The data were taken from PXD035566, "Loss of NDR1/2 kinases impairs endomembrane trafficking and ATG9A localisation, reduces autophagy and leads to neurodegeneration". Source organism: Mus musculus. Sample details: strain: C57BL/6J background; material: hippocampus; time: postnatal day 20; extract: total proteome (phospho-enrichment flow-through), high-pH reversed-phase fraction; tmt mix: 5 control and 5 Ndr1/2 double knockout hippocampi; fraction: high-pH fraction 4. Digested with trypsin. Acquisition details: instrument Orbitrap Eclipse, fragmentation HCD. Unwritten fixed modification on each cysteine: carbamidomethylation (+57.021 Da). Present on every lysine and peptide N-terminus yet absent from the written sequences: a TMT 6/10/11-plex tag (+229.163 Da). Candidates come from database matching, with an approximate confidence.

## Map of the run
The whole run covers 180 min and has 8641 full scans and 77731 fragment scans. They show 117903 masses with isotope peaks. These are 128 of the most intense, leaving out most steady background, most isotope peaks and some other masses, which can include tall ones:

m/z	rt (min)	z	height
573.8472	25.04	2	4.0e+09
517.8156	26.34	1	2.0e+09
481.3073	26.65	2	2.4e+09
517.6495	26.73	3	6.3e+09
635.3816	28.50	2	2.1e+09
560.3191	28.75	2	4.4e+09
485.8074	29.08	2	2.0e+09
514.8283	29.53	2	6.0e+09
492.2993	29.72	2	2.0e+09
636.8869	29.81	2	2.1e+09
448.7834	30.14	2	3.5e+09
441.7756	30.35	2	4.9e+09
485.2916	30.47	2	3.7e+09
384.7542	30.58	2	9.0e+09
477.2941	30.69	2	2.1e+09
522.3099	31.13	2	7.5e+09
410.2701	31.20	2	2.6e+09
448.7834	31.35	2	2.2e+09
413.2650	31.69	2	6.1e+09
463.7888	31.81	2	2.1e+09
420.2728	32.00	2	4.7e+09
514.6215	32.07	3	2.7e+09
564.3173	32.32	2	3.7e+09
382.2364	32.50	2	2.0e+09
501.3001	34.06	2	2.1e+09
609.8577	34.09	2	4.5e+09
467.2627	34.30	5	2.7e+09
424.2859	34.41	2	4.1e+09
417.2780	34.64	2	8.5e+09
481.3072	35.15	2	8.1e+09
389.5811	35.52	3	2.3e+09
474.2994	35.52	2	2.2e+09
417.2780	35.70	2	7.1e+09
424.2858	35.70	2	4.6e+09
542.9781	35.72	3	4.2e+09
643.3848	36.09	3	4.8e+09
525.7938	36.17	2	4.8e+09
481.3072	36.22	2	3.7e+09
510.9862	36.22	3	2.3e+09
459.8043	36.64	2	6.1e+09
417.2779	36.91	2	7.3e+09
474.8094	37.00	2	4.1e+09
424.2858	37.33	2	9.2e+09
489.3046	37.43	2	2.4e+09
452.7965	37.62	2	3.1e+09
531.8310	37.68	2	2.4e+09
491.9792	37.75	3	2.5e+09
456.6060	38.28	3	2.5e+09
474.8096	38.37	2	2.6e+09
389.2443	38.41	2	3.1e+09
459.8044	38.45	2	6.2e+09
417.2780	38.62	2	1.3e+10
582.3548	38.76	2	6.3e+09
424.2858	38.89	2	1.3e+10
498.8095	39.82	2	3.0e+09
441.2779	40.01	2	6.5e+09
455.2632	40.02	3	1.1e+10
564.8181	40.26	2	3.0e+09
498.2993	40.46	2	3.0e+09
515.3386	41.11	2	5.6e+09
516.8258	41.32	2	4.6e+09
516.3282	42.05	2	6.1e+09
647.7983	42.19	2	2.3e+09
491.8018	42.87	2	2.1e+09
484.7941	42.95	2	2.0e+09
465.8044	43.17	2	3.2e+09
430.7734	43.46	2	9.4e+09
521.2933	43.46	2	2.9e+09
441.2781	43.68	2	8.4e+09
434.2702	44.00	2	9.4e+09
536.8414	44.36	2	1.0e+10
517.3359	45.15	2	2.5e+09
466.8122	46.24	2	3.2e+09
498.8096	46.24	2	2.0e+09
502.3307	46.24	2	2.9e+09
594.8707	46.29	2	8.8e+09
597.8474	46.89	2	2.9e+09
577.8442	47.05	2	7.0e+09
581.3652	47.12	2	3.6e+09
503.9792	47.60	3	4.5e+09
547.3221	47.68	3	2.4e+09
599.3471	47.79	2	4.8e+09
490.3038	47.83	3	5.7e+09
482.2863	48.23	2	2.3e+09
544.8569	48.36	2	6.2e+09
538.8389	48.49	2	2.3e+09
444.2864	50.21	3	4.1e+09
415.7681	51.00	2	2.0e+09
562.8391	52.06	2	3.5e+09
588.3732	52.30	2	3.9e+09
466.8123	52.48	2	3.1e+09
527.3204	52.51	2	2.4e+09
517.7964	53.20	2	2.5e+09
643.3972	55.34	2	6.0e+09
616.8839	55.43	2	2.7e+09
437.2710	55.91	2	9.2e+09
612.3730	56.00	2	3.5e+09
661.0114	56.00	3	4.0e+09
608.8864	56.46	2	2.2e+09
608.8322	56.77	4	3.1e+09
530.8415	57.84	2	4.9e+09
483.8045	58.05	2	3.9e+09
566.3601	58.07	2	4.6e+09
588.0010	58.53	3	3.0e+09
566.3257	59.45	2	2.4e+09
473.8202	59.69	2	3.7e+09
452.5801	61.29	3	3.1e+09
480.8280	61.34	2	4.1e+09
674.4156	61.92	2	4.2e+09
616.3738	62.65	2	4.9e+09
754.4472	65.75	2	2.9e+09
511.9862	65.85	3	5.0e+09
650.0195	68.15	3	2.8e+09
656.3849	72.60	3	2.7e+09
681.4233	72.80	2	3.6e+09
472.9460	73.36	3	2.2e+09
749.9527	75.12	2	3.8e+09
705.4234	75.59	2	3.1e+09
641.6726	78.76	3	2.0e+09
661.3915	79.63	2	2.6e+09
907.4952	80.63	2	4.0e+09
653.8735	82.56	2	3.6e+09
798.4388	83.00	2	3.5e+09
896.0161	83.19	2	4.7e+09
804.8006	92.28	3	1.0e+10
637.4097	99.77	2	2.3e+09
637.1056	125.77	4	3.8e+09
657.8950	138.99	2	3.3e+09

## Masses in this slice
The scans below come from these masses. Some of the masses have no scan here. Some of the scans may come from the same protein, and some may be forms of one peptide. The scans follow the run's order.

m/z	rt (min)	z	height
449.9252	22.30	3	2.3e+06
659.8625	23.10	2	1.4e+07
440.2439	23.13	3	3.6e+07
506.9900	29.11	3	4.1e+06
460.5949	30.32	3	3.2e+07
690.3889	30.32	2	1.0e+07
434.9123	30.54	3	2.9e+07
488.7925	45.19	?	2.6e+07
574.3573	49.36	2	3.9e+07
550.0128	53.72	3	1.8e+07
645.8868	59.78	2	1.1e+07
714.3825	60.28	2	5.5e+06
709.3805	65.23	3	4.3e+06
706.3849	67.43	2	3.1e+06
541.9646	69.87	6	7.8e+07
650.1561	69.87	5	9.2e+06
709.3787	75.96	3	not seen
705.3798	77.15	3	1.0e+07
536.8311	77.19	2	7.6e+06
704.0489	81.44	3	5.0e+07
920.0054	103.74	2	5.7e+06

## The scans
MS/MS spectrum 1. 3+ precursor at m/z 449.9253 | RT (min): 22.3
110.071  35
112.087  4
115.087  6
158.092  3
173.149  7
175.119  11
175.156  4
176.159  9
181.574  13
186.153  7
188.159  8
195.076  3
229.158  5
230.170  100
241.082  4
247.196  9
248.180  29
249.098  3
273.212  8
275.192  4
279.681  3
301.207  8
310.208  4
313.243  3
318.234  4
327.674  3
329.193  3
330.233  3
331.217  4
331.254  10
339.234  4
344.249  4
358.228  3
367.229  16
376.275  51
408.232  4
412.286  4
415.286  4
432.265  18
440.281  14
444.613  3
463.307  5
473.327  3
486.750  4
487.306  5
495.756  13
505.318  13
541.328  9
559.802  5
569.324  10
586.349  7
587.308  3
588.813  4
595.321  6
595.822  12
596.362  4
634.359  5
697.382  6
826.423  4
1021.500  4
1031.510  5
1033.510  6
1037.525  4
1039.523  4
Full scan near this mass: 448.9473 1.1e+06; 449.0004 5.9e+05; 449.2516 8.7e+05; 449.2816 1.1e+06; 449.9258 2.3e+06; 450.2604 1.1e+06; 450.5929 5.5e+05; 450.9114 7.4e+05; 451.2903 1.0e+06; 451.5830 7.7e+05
Assigned peaks: cleaved tag 230.170 | y1 376.275 | b2-NH3 440.281 | y2 505.318 | b3-NH3 569.324 | a1 273.212 | b1 301.207 | b3 586.349 | b4-NH3 697.382 | b2(2+) 229.158 | y3 634.359 | y2-H2O 487.306 | b5-NH3 826.423 | b6(2+) 486.750 | Imm-R-NH3 112.087
Best candidate: AREQEEK [very strong]
Source protein: Microtubule-associated protein 1A (Map1a, Q9QYR6) (or a close relative)

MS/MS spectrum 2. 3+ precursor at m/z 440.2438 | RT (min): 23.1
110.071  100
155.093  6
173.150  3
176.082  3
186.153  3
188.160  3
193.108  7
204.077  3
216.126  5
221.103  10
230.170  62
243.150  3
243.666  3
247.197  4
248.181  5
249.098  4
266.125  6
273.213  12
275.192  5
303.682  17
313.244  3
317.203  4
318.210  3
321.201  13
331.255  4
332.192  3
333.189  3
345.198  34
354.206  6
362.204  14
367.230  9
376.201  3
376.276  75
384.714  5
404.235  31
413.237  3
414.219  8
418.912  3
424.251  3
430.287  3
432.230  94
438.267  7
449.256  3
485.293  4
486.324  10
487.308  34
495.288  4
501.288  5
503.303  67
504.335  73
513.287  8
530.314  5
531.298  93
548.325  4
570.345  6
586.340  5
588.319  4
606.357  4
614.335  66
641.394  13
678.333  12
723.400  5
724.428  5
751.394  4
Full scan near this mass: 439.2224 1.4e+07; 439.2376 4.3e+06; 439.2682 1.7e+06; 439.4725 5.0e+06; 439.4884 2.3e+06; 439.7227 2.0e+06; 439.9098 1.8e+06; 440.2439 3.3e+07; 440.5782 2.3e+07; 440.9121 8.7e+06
Assigned peaks: Imm-H 110.071 | b2 432.230 | b3 531.298 | y1 376.276 | y2 504.335 | a3 503.303 | b4-CH4SO 614.335 | cleaved tag 230.170 | y2-NH3 487.308 | b1 345.198 | a2 404.235 | y3(2+) 321.201 | y3 641.394 | b4 678.333 | y2-H2O 486.324 | b2-H2O 414.219 | b3-H2O 513.287 | int HQ 266.125 | y4-CH4SO 724.428 | b5-CH4SO 751.394 | a1 317.203 | p-CH4SO(3+) 418.912
Best candidate: DSVM[Oxidation]HQK [very strong]
Source protein: Microtubule-associated protein 1A (Map1a, Q9QYR6)

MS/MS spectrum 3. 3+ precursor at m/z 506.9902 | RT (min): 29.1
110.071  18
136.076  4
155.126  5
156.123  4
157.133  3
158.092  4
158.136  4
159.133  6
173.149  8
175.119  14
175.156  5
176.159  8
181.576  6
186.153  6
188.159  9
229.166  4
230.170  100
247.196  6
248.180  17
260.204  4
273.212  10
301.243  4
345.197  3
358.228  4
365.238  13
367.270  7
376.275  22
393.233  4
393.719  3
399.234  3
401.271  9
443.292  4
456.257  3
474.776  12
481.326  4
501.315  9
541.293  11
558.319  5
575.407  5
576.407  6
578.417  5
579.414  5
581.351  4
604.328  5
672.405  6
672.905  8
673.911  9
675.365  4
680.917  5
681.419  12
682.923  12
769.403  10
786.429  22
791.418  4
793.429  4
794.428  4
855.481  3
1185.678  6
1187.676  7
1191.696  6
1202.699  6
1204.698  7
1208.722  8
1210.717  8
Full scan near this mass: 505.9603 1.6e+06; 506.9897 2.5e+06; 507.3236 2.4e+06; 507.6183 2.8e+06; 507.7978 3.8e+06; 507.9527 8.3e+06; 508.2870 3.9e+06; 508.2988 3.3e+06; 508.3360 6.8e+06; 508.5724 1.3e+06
Assigned peaks: cleaved tag 230.170 | y1 376.275 | b5 786.429 | b3-NH3 541.293 | b5-NH3 769.403 | p-NH3(3+) 501.315 | y2(2+) 367.270 | b3 558.319 | y4(2+) 481.326 | b2 443.292 | b5(2+) 393.719
Best candidate: GRDLDKK [strong]
Source protein: Microtubule-associated protein 1A (Map1a, Q9QYR6)

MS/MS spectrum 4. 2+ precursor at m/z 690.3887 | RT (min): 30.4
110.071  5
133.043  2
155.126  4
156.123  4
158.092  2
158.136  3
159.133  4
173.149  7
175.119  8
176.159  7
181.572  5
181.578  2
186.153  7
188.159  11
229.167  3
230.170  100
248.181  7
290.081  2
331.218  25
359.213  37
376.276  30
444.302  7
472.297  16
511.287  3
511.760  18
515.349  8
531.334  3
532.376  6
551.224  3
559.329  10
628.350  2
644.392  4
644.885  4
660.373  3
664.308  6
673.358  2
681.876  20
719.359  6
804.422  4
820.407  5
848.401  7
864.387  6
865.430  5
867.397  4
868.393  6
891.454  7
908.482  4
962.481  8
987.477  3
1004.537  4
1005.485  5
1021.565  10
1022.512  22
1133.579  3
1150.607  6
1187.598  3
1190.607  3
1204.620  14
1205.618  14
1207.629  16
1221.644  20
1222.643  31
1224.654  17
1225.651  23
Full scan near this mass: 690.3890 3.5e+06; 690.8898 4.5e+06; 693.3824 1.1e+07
Assigned peaks: cleaved tag 230.170 | b1 359.213 | y1 376.276 | a1 331.218 | p-NH3(2+) 681.876 | b2 472.297 | b3 559.329 | y6 1021.565 | y2-NH3 515.349 | b5 848.401 | y5-NH3 891.454 | a2 444.302 | y2 532.376 | b4 719.359 | a5 820.407 | y4-NH3 804.422 | y5 908.482 | y6-NH3 1004.537 | y3-NH3 644.392 | b6-NH3 987.477 | y6(2+) 511.287 | a3 531.334 | Imm-C(cam) 133.043
Best candidate: ELSCERK [very strong]
Source protein: Microtubule-associated protein 1A (Map1a, Q9QYR6)

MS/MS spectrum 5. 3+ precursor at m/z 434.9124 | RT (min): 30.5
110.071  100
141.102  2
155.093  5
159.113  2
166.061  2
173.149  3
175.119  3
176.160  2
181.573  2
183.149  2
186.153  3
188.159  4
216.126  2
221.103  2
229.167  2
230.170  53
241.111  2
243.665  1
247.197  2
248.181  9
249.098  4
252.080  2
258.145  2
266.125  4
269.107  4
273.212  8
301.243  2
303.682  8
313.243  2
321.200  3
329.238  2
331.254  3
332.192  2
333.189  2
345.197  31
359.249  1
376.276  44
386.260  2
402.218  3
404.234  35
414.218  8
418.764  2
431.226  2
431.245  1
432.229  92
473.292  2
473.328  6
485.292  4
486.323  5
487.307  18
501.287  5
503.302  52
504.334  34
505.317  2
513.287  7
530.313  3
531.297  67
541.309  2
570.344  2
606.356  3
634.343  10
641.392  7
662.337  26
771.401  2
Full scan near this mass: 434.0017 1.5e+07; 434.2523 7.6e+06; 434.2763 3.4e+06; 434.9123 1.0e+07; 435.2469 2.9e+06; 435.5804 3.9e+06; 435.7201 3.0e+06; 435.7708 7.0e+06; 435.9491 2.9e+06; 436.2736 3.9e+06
Against scan 2, this peptide measures about 15.99 Da lighter. Recurring here: scan 2's b1, b2, b3, y1, y2, y3 and y3(2+). Moved by the same mass: that scan's b4 to 662.337.
Assigned peaks: Imm-H 110.071 | b2 432.229 | b3 531.297 | cleaved tag 230.170 | a3 503.302 | y1 376.276 | a2 404.234 | y2 504.334 | b1 345.197 | b4 662.337 | y2-NH3 487.307 | a4 634.343 | b2-H2O 414.218 | y3 641.392 | b3-H2O 513.287 | y2-H2O 486.323 | int HQ 266.125 | int MH 269.107 | y3(2+) 321.200 | int MH-CO 241.111 | y1-NH3 359.249
Best candidate: DSVMHQK [very strong]
Source protein: Microtubule-associated protein 1A (Map1a, Q9QYR6)

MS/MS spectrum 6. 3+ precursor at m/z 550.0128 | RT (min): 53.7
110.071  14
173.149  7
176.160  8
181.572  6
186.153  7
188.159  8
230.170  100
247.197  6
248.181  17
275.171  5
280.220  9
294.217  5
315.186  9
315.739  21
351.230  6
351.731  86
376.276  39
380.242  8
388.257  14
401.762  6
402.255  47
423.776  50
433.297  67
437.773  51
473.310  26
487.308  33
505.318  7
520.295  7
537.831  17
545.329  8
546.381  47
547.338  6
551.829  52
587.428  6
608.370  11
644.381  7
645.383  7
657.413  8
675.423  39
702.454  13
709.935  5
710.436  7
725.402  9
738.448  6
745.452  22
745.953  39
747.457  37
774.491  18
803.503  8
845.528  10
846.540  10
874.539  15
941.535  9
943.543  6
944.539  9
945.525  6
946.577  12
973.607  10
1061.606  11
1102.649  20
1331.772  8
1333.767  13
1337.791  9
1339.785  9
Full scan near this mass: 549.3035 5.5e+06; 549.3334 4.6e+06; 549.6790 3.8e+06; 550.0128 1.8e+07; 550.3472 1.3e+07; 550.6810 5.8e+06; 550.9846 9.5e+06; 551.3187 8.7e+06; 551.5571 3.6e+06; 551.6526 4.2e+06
Assigned peaks: cleaved tag 230.170 | b2(2+) 351.731 | y2 433.297 | b6(2+) 551.829 | b4(2+) 437.773 | y3 546.381 | b3(2+) 402.255 | y4 675.423 | y1 376.276 | b5(2+) 487.308 | b6 1102.649 | y5 774.491 | b4 874.539 | b2 702.454 | y7 946.577 | y8 1061.606 | b7(2+) 608.370 | a4 846.540 | y6 845.528 | b5 973.607 | y4-H2O 657.413 | b3 803.503 | b1 587.428 | b1(2+) 294.217
Best candidate: KDTAVELGK [very strong]
Source protein: Microtubule-associated protein 1A (Map1a, Q9QYR6)

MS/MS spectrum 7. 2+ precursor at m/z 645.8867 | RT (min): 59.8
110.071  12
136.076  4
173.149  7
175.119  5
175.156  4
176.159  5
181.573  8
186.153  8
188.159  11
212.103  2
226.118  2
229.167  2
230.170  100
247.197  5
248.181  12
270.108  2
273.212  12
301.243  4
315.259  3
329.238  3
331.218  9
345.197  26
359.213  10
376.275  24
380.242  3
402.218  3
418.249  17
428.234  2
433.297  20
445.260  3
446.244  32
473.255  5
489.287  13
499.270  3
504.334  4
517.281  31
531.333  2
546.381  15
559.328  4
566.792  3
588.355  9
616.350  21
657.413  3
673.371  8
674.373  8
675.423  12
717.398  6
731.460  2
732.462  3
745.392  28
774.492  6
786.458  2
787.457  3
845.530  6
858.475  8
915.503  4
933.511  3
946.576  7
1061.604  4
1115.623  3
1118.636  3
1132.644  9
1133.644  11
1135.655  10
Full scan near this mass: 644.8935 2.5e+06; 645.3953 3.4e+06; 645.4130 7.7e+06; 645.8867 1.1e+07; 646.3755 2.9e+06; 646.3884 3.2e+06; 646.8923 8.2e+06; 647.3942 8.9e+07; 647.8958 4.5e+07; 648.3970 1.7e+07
Against scan 6, the neutral mass is about 357.26 Da lighter. The peaks in common include that scan's y1, y2, y3, y4, y5, y6 and y7. Moved by the same mass: that scan's b2 to 345.197 (b1 here), b3 to 446.244 (b2 here), b4 to 517.281 (b3 here), b5 to 616.350 (b4 here), b6 to 745.392 (b5 here).
Assigned peaks: cleaved tag 230.170 | b2 446.244 | b3 517.281 | b5 745.392 | b1 345.197 | y1 376.275 | b4 616.350 | y2 433.297 | a2 418.249 | y3 546.381 | a3 489.287 | y4 675.423 | a4 588.355 | b6 858.475 | y7 946.576 | a5 717.398 | y6 845.530 | y5 774.492 | b7 915.503 | y4-H2O 657.413 | b3-H2O 499.270 | b2-H2O 428.234
Best candidate: DTAVELGK [very strong]
Source protein: Microtubule-associated protein 1A (Map1a, Q9QYR6)

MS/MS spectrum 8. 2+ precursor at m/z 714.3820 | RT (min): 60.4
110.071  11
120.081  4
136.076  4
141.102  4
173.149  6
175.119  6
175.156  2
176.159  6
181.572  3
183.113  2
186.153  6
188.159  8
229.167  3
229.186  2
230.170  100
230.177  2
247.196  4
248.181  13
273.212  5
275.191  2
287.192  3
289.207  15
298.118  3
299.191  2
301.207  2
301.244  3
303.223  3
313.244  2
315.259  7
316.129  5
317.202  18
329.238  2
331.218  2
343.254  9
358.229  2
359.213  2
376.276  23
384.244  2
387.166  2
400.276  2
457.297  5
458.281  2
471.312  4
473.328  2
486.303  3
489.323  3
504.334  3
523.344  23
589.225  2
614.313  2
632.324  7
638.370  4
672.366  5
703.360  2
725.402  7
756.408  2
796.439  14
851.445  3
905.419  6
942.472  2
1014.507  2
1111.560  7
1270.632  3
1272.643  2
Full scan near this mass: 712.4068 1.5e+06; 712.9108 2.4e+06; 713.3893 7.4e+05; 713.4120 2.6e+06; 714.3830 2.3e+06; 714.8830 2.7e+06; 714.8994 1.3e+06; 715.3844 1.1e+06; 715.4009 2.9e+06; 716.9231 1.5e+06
Assigned peaks: cleaved tag 230.170 | y1 376.276 | y2 523.344 | b1 317.202 | a1 289.207 | y5 796.439 | y4 725.402 | b3 632.324 | y7 1111.560 | b6 905.419 | y3 638.370 | Imm-F 120.081 | b3-H2O 614.313 | y6 1014.507 | int PW[Dioxidation]ASD 589.225 | int PW[Dioxidation]A 387.166 | b4 703.360
Best candidate: SPW[Dioxidation]ASDFK [strong]
Source protein: Microtubule-associated protein 1A (Map1a, Q9QYR6)

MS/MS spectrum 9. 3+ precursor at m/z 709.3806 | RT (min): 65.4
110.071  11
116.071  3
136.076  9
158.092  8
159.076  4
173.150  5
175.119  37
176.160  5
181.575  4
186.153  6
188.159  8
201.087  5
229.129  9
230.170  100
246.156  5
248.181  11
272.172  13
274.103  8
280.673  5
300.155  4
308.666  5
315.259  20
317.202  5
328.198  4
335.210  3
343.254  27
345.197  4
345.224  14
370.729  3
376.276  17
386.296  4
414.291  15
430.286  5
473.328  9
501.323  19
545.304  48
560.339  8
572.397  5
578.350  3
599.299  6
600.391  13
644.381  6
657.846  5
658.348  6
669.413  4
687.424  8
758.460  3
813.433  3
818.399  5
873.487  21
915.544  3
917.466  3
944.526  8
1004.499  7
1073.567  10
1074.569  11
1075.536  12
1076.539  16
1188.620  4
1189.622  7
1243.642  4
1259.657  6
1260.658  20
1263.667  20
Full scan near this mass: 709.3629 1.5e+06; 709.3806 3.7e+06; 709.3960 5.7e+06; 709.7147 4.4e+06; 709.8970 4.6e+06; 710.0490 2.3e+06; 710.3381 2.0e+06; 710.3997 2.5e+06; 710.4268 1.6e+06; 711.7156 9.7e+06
Assigned peaks: cleaved tag 230.170 | y1 376.276 | Imm-Y 136.076 | y2-H2O 560.339 | b3-NH3 599.299 | b9(2+) 13C 658.348 | b9(2+) 657.846 | b3(2+) 308.666 | a1 317.202 | b1 345.197 | b3-NH3(2+) 300.155 | y2 578.350
Best candidate: DRDITLQQDAYW[Oxidation]K [weak]
Source protein: Microtubule-associated protein 1A (Map1a, Q9QYR6), if the peptide is right

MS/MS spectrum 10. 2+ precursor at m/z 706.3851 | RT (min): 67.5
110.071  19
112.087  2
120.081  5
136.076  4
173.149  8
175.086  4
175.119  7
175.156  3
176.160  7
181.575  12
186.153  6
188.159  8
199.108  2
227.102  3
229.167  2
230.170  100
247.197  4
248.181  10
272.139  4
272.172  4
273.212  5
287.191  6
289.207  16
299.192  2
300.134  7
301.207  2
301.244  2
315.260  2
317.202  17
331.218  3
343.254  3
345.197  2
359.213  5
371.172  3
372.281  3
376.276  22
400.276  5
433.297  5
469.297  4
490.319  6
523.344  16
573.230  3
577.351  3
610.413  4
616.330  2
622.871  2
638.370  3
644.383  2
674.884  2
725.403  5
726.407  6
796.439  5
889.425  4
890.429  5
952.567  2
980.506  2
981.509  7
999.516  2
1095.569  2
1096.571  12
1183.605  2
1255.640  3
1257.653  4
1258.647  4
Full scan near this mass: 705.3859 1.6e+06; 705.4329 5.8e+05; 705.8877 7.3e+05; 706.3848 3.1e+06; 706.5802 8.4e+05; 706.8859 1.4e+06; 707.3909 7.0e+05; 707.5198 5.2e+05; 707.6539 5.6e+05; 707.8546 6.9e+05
Relative to scan 8, the neutral mass is about 15.99 Da lighter. The peaks in common include scan 8's b1, y1, y2, y3, y4 and y5. Shifted by that mass: that scan's b3 to 616.330, b6 to 889.425, y7 to 1095.569.
Assigned peaks: cleaved tag 230.170 | y1 376.276 | b1 317.202 | a1 289.207 | y2 523.344 | y4 725.403 | Imm-F 120.081 | y5 796.439 | b6 889.425 | y3 638.370 | int PW[Oxidation]A 371.172 | int PW[Oxidation]ASD 573.230 | b3 616.330 | y6-H2O 980.506 | y7 1095.569
Best candidate: SPW[Oxidation]ASDFK [moderate]
Source protein: Microtubule-associated protein 1A (Map1a, Q9QYR6), if the peptide is right

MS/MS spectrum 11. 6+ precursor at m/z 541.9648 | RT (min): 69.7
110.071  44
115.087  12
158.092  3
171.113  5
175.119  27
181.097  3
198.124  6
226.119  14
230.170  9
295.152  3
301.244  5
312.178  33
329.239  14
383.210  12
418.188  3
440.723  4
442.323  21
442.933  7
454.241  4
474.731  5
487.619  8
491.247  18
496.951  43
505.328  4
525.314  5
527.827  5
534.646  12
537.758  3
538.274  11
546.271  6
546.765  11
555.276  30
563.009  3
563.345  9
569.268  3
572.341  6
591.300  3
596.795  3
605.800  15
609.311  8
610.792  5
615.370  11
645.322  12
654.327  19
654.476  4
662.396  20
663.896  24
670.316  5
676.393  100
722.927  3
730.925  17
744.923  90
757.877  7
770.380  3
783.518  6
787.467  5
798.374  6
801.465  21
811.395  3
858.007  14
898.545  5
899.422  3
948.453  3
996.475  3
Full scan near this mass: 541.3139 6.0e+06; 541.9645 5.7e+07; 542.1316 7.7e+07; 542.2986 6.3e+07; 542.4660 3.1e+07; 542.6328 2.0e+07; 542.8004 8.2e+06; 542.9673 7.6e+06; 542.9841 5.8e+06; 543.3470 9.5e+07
Assigned peaks: b10(2+) 676.393 | b11(2+) 744.923 | Imm-H 110.071 | b11(3+) 496.951 | y2 312.178 | y9(2+) 555.276 | y1 175.119 | b12(2+) 801.465 | b2 442.323 | y11(2+) 654.327 | y8(2+) 491.247 | y10(2+) 605.800 | b13(2+) 858.007 | b1 329.239 | int PQ 226.119 | b12(3+) 534.646 | y11-H2O(2+) 645.322 | y6(2+) 383.210 | y9-NH3(2+) 546.765 | y4 538.274 | cleaved tag 230.170 | b8(2+) 563.345 | y5 609.311 | y13-H2O(2+) 757.877 | b13(3+) 572.341 | int PQ-CO 198.124 | y9-H2O(2+) 546.271 | b5 783.518 | b7(2+) 527.827 | a1 301.244 | b6 898.545 | int RAPE 454.241 | b4 654.476 | y7(2+) 440.723 | y2-NH3 295.152 | y10-H2O(2+) 596.795 | y1-NH3 158.092 | y5-H2O 591.300
Best candidate: VLVLEDRAPEHIIPQPTQTDRAPEHR [very strong]
Source protein: Microtubule-associated protein 1A (Map1a, Q9QYR6)

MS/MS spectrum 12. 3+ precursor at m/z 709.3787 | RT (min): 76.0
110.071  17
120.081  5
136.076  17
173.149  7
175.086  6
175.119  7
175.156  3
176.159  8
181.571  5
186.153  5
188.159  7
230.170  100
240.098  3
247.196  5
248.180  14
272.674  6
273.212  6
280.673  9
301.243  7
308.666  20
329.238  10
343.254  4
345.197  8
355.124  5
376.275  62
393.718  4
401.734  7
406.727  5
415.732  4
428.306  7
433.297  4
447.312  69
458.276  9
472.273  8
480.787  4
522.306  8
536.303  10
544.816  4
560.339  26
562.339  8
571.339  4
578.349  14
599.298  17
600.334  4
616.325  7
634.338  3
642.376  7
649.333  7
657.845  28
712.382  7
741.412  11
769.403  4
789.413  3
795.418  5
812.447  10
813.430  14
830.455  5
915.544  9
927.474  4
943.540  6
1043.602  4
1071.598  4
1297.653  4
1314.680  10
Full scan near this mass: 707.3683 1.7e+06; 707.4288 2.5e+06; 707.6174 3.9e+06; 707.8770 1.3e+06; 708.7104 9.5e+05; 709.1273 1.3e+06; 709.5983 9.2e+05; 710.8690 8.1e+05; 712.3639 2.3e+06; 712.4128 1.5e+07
Assigned peaks: cleaved tag 230.170 | y1 376.275 | b9(2+) 657.845 | y2-H2O 560.339 | b3(2+) 308.666 | Imm-Y 136.076 | b3-NH3 599.298 | y2 578.349 | y3 741.412 | b7(2+) 536.303 | y4 812.447 | b9 1314.680 | a6 915.544 | b6(2+) 472.273 | b1 345.197 | b9-NH3(2+) 649.333 | b3 616.325 | b4-NH3 712.382 | b6 943.540 | y4(2+) 406.727 | b5 830.455 | y4-NH3 795.418 | b7 1071.598 | y5 927.474 | b9-NH3 1297.653 | b8(2+) 600.334 | a7 1043.602 | b5(2+) 415.732
Best candidate: DRDITLQQDAYW[Oxidation]K [strong]
Source protein: Microtubule-associated protein 1A (Map1a, Q9QYR6)

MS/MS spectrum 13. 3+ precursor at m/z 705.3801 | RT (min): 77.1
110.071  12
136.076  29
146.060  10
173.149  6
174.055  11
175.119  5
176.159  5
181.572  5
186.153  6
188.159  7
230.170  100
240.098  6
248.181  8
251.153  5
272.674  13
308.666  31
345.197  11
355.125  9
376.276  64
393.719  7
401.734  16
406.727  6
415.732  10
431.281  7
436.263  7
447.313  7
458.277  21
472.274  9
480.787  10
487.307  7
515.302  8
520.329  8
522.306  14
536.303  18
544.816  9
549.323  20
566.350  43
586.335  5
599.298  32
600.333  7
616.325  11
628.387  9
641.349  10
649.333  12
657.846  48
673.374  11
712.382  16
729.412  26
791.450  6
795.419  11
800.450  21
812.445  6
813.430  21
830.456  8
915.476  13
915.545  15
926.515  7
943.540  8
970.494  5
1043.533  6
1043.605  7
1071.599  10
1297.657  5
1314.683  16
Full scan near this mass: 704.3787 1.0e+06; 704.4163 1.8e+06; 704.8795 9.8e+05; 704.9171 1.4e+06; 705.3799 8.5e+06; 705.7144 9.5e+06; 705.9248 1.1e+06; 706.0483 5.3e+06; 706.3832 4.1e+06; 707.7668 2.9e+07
Relative to scan 12, this peptide measures about 12.00 Da lighter. Shared peaks include scan 12's b6, b6(2+), b7, b7(2+), b8(2+), b9, b9(2+) and y1. Shifted by that mass: that scan's y2 to 566.350, y4 to 800.450, y5 to 915.476.
Assigned peaks: cleaved tag 230.170 | y1 376.276 | b9(2+) 657.846 | y2 566.350 | b3-NH3 599.298 | b3(2+) 308.666 | Imm-Y 136.076 | b4 729.412 | y4 800.450 | b5-NH3 813.430 | y2-NH3 549.323 | b7(2+) 536.303 | b9 1314.683 | b4-NH3 712.382 | a6 915.545 | y5 915.476 | b9-NH3(2+) 649.333 | b3 616.325 | b1 345.197 | b7 1071.599 | b5(2+) 415.732 | b6(2+) 472.274 | b6 943.540 | b5 830.456 | a7 1043.605 | b6-NH3 926.515 | b8(2+) 600.333 | b5-H2O 812.445 | b5-H2O(2+) 406.727 | y6 1043.533 | b9-NH3 1297.657 | b2(2+) 251.153
Best candidate: DRDITLQQDAYW[Trp->Kynurenin]K [strong]
Source protein: Microtubule-associated protein 1A (Map1a, Q9QYR6)

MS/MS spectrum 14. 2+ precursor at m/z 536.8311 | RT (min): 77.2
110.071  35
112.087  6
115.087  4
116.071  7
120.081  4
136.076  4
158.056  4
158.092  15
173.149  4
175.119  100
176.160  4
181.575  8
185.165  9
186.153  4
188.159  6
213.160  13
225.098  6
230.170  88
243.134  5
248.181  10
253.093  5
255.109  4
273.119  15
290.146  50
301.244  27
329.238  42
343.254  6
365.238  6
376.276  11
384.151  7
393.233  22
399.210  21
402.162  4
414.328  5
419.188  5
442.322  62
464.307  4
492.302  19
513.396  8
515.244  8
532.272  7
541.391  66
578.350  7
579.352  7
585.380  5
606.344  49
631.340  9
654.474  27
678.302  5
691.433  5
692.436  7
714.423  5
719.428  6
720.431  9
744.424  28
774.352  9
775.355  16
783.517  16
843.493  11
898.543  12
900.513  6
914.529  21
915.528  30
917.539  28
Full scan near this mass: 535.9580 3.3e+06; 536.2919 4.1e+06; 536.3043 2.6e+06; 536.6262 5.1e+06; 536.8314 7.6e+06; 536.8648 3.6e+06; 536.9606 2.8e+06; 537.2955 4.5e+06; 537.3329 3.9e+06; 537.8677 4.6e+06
Against scan 11, this peptide measures about 2174.10 Da lighter. The peaks in common include that scan's b1, b2, b4, b5, b6 and y1.
Assigned peaks: y1 175.119 | cleaved tag 230.170 | b3 541.391 | b2 442.322 | y2 290.146 | b1 329.238 | y6 744.424 | a1 301.244 | b4 654.474 | b5 783.517 | y2-NH3 273.119 | y1-NH3 158.092 | int LV 213.160 | b6 898.543 | y5 631.340 | int LV-CO 185.165 | y4-NH3 515.244 | a3 513.396 | y4 532.272 | Imm-R-NH3 112.087 | int LE 243.134 | y3 419.188 | a2 414.328 | y3-NH3 402.162
Best candidate: VLVLEDR [very strong]
Source protein: Microtubule-associated protein 1A (Map1a, Q9QYR6)
Looks chimeric with: YVNILPYDHSR [z=3] - y3 399.210 | b2 492.302 | b3 606.344 | b4 719.428 | y6 774.352

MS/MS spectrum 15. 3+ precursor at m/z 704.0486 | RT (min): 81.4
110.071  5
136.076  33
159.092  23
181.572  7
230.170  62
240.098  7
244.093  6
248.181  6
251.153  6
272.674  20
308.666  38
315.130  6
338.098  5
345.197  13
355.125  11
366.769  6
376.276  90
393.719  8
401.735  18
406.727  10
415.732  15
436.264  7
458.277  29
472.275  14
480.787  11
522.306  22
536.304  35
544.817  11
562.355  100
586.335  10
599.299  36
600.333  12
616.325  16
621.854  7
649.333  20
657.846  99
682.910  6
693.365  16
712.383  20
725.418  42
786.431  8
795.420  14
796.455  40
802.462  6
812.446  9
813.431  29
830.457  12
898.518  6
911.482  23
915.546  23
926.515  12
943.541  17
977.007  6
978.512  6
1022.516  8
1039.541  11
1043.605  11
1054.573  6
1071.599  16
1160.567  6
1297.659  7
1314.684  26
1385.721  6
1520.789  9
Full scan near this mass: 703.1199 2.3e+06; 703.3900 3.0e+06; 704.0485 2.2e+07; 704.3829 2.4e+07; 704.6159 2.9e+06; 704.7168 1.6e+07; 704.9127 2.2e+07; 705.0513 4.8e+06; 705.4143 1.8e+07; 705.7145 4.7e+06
Against scan 13, the neutral mass is about 3.99 Da lighter. The peaks in common include scan 13's b6, b6(2+), b7, b7(2+), b8(2+), b9, b9(2+) and y1. Shifted by that mass: that scan's y2 to 562.355, y4 to 796.455, y5 to 911.482, y6 to 1039.541.
Assigned peaks: y2 562.355 | b9(2+) 657.846 | y1 376.276 | cleaved tag 230.170 | y3 725.418 | y4 796.455 | b3(2+) 308.666 | b3-NH3 599.299 | b7(2+) 536.304 | Imm-Y 136.076 | b5-NH3 813.431 | b9 1314.684 | y5 911.482 | Imm-W 159.092 | a6 915.546 | b9-NH3(2+) 649.333 | b4-NH3 712.383 | b6 943.541 | b10(2+) 693.365 | b7 1071.599 | b3 616.325 | b5(2+) 415.732 | b6(2+) 472.275 | b1 345.197 | b6-NH3 926.515 | b5 830.457 | b8(2+) 600.333 | a7 1043.605 | y6 1039.541 | b5-H2O(2+) 406.727 | b5-H2O 812.446 | y6-NH3 1022.516 | b9-NH3 1297.659 | int QDA 315.130 | a5 802.462 | b2(2+) 251.153 | b7-NH3 1054.573 | int QD 244.093 | b10 1385.721
Best candidate: DRDITLQQDAYWK [very strong]
Source protein: Microtubule-associated protein 1A (Map1a, Q9QYR6)

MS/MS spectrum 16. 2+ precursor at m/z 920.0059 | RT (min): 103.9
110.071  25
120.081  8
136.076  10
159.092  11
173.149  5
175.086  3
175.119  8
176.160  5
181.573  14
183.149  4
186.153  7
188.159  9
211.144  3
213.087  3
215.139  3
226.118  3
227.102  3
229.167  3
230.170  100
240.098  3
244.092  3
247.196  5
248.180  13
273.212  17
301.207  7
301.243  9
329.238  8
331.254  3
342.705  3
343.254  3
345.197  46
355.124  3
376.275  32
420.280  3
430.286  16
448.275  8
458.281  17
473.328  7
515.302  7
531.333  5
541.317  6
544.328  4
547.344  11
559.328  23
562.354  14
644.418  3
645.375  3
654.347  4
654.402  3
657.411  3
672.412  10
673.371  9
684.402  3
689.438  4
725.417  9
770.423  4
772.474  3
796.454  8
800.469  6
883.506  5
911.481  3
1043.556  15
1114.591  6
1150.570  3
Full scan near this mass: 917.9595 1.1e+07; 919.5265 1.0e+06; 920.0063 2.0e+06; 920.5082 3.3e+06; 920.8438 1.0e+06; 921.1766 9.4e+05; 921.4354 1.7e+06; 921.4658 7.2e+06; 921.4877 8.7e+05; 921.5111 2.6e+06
Compared with scan 15, this peptide measures about 271.13 Da lighter. Shared peaks include scan 15's b1, y1, y2, y3, y4 and y5. Shifted by that mass: scan 15's b5 to 559.328 (b3 here), b6 to 672.412 (b4 here), b7 to 800.469 (b5 here), b9 to 1043.556 (b7 here), b10 to 1114.591 (b8 here).
Assigned peaks: cleaved tag 230.170 | b1 345.197 | y1 376.275 | b3 559.328 | b2 458.281 | a2 430.286 | b7 1043.556 | y2 562.354 | Imm-W 159.092 | Imm-Y 136.076 | b4 672.412 | y3 725.417 | y4 796.454 | b5 800.469 | b8 1114.591 | b3-H2O 541.317 | a3 531.333 | y5 911.481 | a4 644.418 | int QD 244.092 | a5 772.474 | int IT 215.139 | b4-H2O 654.402 | y7-NH3 1150.570
Best candidate: DITLQQDAYWK [very strong]
Source protein: Microtubule-associated protein 1A (Map1a, Q9QYR6)
Looks chimeric with: VTNEPILAFSQGSPERDALQK [z=3] - b3 544.328 | b4 673.371 | b5 770.423 | b6 883.506

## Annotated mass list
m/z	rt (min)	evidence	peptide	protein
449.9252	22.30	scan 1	AREQEEK	Map1a (or a close relative)
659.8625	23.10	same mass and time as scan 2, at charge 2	DSVM[Oxidation]HQK	Map1a
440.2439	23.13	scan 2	DSVM[Oxidation]HQK	Map1a
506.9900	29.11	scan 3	GRDLDKK	Map1a
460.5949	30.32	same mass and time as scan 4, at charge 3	ELSCERK	Map1a
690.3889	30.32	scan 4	ELSCERK	Map1a
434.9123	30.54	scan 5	DSVMHQK	Map1a
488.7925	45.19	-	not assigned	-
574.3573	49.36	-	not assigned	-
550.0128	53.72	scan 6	KDTAVELGK	Map1a
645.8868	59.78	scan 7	DTAVELGK	Map1a
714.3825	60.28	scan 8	SPW[Dioxidation]ASDFK	Map1a
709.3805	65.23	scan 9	DRDITLQQDAYW[Oxidation]K (only a guess)	Map1a, if the peptide is right
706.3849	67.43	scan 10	SPW[Oxidation]ASDFK (uncertain)	Map1a, if the peptide is right
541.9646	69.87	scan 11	VLVLEDRAPEHIIPQPTQTDRAPEHR	Map1a
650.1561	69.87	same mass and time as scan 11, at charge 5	VLVLEDRAPEHIIPQPTQTDRAPEHR	Map1a
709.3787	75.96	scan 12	DRDITLQQDAYW[Oxidation]K	Map1a
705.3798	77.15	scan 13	DRDITLQQDAYW[Trp->Kynurenin]K	Map1a
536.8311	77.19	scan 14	VLVLEDR	Map1a
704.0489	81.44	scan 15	DRDITLQQDAYWK	Map1a
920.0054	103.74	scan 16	DITLQQDAYWK	Map1a

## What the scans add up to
- Scans 1, 2, 3, 4, 5, 6, 7, 8, 11, 12, 13, 14, 15 and 16: 11 peptides of Microtubule-associated protein 1A (Map1a, Q9QYR6). These scans cover residues 1369-1375, 1397-1411, 1479-1504, 1613-1619, 1658-1677 and 1720-1727 of its 2776 residues. 1 of the peptides could also come from a close relative. Scans 9 and 10 may belong here too.